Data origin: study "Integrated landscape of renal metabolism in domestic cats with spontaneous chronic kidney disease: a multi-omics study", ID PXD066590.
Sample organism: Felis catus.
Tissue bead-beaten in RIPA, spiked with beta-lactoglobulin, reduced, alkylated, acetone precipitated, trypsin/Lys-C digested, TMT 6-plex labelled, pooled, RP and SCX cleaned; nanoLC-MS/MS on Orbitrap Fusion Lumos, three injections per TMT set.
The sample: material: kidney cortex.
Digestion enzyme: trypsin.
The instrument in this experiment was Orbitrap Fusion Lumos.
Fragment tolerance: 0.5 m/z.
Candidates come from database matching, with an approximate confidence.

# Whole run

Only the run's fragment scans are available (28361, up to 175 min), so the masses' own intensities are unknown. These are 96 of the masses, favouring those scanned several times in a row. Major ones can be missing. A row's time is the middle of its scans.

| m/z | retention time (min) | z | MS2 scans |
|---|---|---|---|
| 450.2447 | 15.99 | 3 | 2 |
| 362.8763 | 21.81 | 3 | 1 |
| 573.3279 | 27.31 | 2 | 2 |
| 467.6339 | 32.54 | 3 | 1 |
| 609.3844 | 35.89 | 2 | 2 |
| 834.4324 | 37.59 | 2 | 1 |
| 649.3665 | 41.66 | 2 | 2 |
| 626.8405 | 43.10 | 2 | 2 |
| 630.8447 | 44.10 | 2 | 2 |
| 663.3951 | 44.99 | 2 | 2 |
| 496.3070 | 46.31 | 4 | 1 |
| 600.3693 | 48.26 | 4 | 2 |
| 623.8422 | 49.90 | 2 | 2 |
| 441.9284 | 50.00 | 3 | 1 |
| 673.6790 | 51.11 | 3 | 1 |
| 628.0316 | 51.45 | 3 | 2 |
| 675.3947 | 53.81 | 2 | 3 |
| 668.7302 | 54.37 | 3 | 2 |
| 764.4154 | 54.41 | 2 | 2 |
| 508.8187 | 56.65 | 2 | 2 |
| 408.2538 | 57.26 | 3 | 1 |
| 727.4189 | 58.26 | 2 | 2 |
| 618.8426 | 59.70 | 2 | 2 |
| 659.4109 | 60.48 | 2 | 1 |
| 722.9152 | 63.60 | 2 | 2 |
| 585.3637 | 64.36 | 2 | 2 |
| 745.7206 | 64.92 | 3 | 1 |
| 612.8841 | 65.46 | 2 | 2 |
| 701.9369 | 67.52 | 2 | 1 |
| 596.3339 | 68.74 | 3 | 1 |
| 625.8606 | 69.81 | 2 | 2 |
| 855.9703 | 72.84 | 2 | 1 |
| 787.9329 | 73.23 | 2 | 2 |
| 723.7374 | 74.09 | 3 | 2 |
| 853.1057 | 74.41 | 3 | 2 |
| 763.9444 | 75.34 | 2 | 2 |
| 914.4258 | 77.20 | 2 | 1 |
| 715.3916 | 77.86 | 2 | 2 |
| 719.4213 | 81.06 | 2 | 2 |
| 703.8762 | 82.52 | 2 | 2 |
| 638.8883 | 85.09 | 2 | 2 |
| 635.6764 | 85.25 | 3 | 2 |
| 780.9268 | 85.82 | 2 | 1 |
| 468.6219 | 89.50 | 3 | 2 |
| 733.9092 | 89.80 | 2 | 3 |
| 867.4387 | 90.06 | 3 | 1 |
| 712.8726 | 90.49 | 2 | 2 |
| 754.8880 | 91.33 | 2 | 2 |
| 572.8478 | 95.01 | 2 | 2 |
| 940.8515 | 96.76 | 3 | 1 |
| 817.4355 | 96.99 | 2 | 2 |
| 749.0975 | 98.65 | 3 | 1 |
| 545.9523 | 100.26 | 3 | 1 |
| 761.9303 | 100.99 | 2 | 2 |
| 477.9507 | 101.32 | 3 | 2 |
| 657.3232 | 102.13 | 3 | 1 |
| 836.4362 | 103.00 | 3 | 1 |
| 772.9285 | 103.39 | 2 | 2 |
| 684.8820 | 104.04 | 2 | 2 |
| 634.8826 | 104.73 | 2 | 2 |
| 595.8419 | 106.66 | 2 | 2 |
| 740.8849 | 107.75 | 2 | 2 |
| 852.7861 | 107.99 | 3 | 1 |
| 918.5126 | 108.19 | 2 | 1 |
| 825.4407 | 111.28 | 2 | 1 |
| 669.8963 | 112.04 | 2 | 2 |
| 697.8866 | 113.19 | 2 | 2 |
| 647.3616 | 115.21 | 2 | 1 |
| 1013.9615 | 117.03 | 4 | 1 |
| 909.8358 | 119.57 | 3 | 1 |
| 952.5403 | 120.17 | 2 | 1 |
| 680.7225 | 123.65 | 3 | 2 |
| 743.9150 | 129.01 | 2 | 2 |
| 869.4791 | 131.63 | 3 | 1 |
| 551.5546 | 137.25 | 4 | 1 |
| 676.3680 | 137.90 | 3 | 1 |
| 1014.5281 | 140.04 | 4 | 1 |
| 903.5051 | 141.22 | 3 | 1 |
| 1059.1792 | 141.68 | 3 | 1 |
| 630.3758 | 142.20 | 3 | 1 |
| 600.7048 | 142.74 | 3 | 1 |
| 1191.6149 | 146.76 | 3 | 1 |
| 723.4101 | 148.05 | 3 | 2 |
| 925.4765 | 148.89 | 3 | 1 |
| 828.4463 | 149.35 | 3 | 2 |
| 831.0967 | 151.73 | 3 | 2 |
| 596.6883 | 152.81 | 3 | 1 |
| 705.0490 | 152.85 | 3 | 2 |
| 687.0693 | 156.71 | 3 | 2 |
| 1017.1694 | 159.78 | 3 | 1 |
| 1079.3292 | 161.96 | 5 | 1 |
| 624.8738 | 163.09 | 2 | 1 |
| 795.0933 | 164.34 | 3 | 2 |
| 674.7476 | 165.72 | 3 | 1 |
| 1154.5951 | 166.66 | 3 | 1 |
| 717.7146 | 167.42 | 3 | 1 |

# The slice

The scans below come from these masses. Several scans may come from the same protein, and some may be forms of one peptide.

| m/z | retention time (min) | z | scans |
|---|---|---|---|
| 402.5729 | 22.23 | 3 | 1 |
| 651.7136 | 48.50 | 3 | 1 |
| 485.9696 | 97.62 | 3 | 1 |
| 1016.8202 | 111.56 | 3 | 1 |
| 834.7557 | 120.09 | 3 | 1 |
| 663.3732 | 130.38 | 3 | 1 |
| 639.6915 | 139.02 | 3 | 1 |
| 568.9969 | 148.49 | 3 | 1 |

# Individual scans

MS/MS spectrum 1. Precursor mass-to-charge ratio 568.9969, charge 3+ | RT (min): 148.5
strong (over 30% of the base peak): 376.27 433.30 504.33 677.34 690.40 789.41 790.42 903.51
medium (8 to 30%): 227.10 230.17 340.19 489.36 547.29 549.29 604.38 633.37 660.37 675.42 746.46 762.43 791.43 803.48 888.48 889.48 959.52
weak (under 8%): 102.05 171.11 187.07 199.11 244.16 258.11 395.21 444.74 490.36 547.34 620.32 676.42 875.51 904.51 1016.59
Peptide matches: {"[TMT6plex]-LM[Oxidation]NAAVALHVPPAR": 0.70, "another sequence or form": 0.30}
Source protein: Aromatic amino acid beta-eliminating lyase/threonine aldolase domain-containing protein (THA1, A0ABI7ZX10), if the peptide is right
Explained peaks:
395.21 y7++
490.36 b2
604.38 b3
633.37 b10++
675.42 b4
746.46 b5
789.41 y7
959.52 y9

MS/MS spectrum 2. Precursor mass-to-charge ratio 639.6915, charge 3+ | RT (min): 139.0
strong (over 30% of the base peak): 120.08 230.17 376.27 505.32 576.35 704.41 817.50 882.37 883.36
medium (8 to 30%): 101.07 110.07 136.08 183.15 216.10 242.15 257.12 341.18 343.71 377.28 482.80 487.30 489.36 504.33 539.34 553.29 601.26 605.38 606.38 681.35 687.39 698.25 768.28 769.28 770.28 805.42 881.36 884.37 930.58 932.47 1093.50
Peptide matches: {"[TMT6plex]-QENPN[Deamidated]MRLSQLK[TMT6plex]": 0.65, "[TMT6plex]-QENPNMRLSQ[Deamidated]LK[TMT6plex]": 0.20, "another sequence or form": 0.15}
Source protein: Coiled-coil domain-containing protein (PRKRIP1, A0ABI8ASY5)
Explained peaks, assuming the first:
376.27 y1
377.28 y1 isotope
487.30 b2 or y6++
489.36 y2
553.29 y7++
601.26 b3
681.35 b4-NH3
687.39 y4-NH3
698.25 b4
704.41 y4
817.50 y5

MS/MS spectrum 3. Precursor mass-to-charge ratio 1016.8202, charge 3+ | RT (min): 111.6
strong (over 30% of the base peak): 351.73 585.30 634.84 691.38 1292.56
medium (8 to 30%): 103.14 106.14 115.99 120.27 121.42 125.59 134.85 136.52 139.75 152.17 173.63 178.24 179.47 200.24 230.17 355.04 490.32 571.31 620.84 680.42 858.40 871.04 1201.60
Peptide matches: {"[TMT6plex]-K[TMT6plex]N[Deamidated]GSYC[Carbamidomethyl]VLQMDPSYSPDENEVR isolated at M+1": 0.65, "another sequence or form": 0.35}
Source protein: Bifunctional purine biosynthesis protein ATIC (ATIC, A0ABI7ZRX7), if the peptide is right
Explained peaks:
351.73 b2++
585.30 b6++
634.84 b7++
691.38 b8++
858.40 y7
1201.60 b17++
1292.56 y11

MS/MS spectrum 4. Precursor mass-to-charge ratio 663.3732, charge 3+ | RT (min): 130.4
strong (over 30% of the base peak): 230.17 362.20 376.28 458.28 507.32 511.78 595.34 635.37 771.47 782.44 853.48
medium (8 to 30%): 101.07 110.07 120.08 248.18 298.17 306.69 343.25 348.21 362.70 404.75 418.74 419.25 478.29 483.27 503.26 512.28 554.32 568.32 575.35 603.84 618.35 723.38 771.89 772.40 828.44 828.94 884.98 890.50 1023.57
Peptide matches: {"[TMT6plex]-LNHQLEGLAFQMK[TMT6plex] isolated at M+1": 0.90, "[TMT6plex]-QFWFQGNRYRK[TMT6plex]": 0.05}
The fragments do not clearly separate these candidates.
Source protein: Apolipoprotein A-IV (APOA4, M3W955)
Explained peaks, assuming the first:
110.07 imm. H
120.08 imm. F
298.17 b3++
343.25 b1
362.20 b4++
376.28 y1
483.27 b6++
507.32 y2
511.78 b7++
512.28 y7++
603.84 b9++
618.35 y3-NH3
635.37 y3
782.44 y4
853.48 y5
1023.57 y7

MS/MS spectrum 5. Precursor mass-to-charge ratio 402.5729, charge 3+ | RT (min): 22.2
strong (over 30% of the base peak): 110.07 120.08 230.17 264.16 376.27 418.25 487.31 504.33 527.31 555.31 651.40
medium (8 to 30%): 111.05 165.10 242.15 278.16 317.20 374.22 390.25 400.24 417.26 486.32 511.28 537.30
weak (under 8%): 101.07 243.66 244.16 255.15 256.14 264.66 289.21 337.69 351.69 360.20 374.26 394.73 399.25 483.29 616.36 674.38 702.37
Peptide matches: {"[TMT6plex]-EAGITEK[TMT6plex]": 0.55, "another sequence or form": 0.45}
Source protein: Triosephosphate isomerase (USP5, A0ABI7XRR2), if the peptide is right
Explained peaks:
360.20 y4++
376.27 y1
487.31 b3
702.37 y4-NH3

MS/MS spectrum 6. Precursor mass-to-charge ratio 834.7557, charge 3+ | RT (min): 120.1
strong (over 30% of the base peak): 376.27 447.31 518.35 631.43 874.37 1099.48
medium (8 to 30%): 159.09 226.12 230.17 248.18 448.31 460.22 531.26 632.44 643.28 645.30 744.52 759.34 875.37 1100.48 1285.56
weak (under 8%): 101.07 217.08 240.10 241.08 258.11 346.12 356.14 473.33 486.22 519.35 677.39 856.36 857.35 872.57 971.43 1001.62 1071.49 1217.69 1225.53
Peptide matches: {"ALGEEVTRDQADPQC[Carbamidomethyl]LFLRQR": 0.70, "another sequence or form": 0.30}
Source protein: Spectrin beta chain (SPTBN2, A0ABI8ASC8), if the peptide is right
Explained peaks:
230.17 y3++
486.22 b9++
643.28 b12++
856.36 b8
971.43 b9
1099.48 b10
1217.69 y9
1285.56 b12

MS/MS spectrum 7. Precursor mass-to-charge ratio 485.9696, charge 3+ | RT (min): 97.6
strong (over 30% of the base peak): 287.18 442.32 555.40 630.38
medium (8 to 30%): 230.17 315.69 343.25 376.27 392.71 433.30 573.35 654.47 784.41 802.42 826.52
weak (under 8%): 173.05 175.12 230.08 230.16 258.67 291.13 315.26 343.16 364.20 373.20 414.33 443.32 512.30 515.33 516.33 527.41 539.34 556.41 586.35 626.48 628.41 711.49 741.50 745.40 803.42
Peptide matches: {"[TMT6plex]-SVRVLVAVGNGR": 0.50, "another sequence or form": 0.50}
Source protein: Small ribosomal subunit protein uS5m (A0ABI7XX25), if the peptide is right
Explained peaks:
175.12 y1
287.18 y6++
392.71 b5++
433.30 b6-H2O++
442.32 b6++
527.41 b8++
555.40 b3-NH3 or b9++
573.35 y6
654.47 b4-NH3
784.41 b5

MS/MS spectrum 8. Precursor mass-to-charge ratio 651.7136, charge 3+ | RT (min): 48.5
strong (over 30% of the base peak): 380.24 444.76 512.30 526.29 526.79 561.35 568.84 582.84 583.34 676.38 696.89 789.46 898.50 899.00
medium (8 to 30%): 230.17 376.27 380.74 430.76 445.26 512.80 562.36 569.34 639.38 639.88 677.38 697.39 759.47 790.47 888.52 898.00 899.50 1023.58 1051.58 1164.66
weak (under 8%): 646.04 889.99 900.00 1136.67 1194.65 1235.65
Peptide matches: none found

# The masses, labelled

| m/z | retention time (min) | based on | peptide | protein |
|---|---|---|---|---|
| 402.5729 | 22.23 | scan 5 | [TMT6plex]-EAGITEK[TMT6plex] (uncertain) | USP5, if the peptide is right |
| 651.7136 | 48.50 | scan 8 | unassigned | - |
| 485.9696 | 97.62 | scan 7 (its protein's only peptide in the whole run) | [TMT6plex]-SVRVLVAVGNGR (only a guess) | Small ribosomal subunit protein uS5m (A0ABI7XX25), if the peptide is right (rests on one peptide) |
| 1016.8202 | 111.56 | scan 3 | [TMT6plex]-K[TMT6plex]N[Deamidated]GSYC[Carbamidomethyl]VLQMDPSYSPDENEVR isolated at M+1 (uncertain) | ATIC, if the peptide is right |
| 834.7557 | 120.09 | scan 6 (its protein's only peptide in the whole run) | ALGEEVTRDQADPQC[Carbamidomethyl]LFLRQR (uncertain) | SPTBN2, if the peptide is right (rests on one peptide) |
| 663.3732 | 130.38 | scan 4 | [TMT6plex]-LNHQLEGLAFQMK[TMT6plex] isolated at M+1 | APOA4 |
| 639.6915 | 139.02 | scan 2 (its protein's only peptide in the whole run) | [TMT6plex]-QENPN[Deamidated]MRLSQLK[TMT6plex] (uncertain) | PRKRIP1 (rests on one peptide) |
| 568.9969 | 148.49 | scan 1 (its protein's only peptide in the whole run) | [TMT6plex]-LM[Oxidation]NAAVALHVPPAR (uncertain) | THA1, if the peptide is right (rests on one peptide) |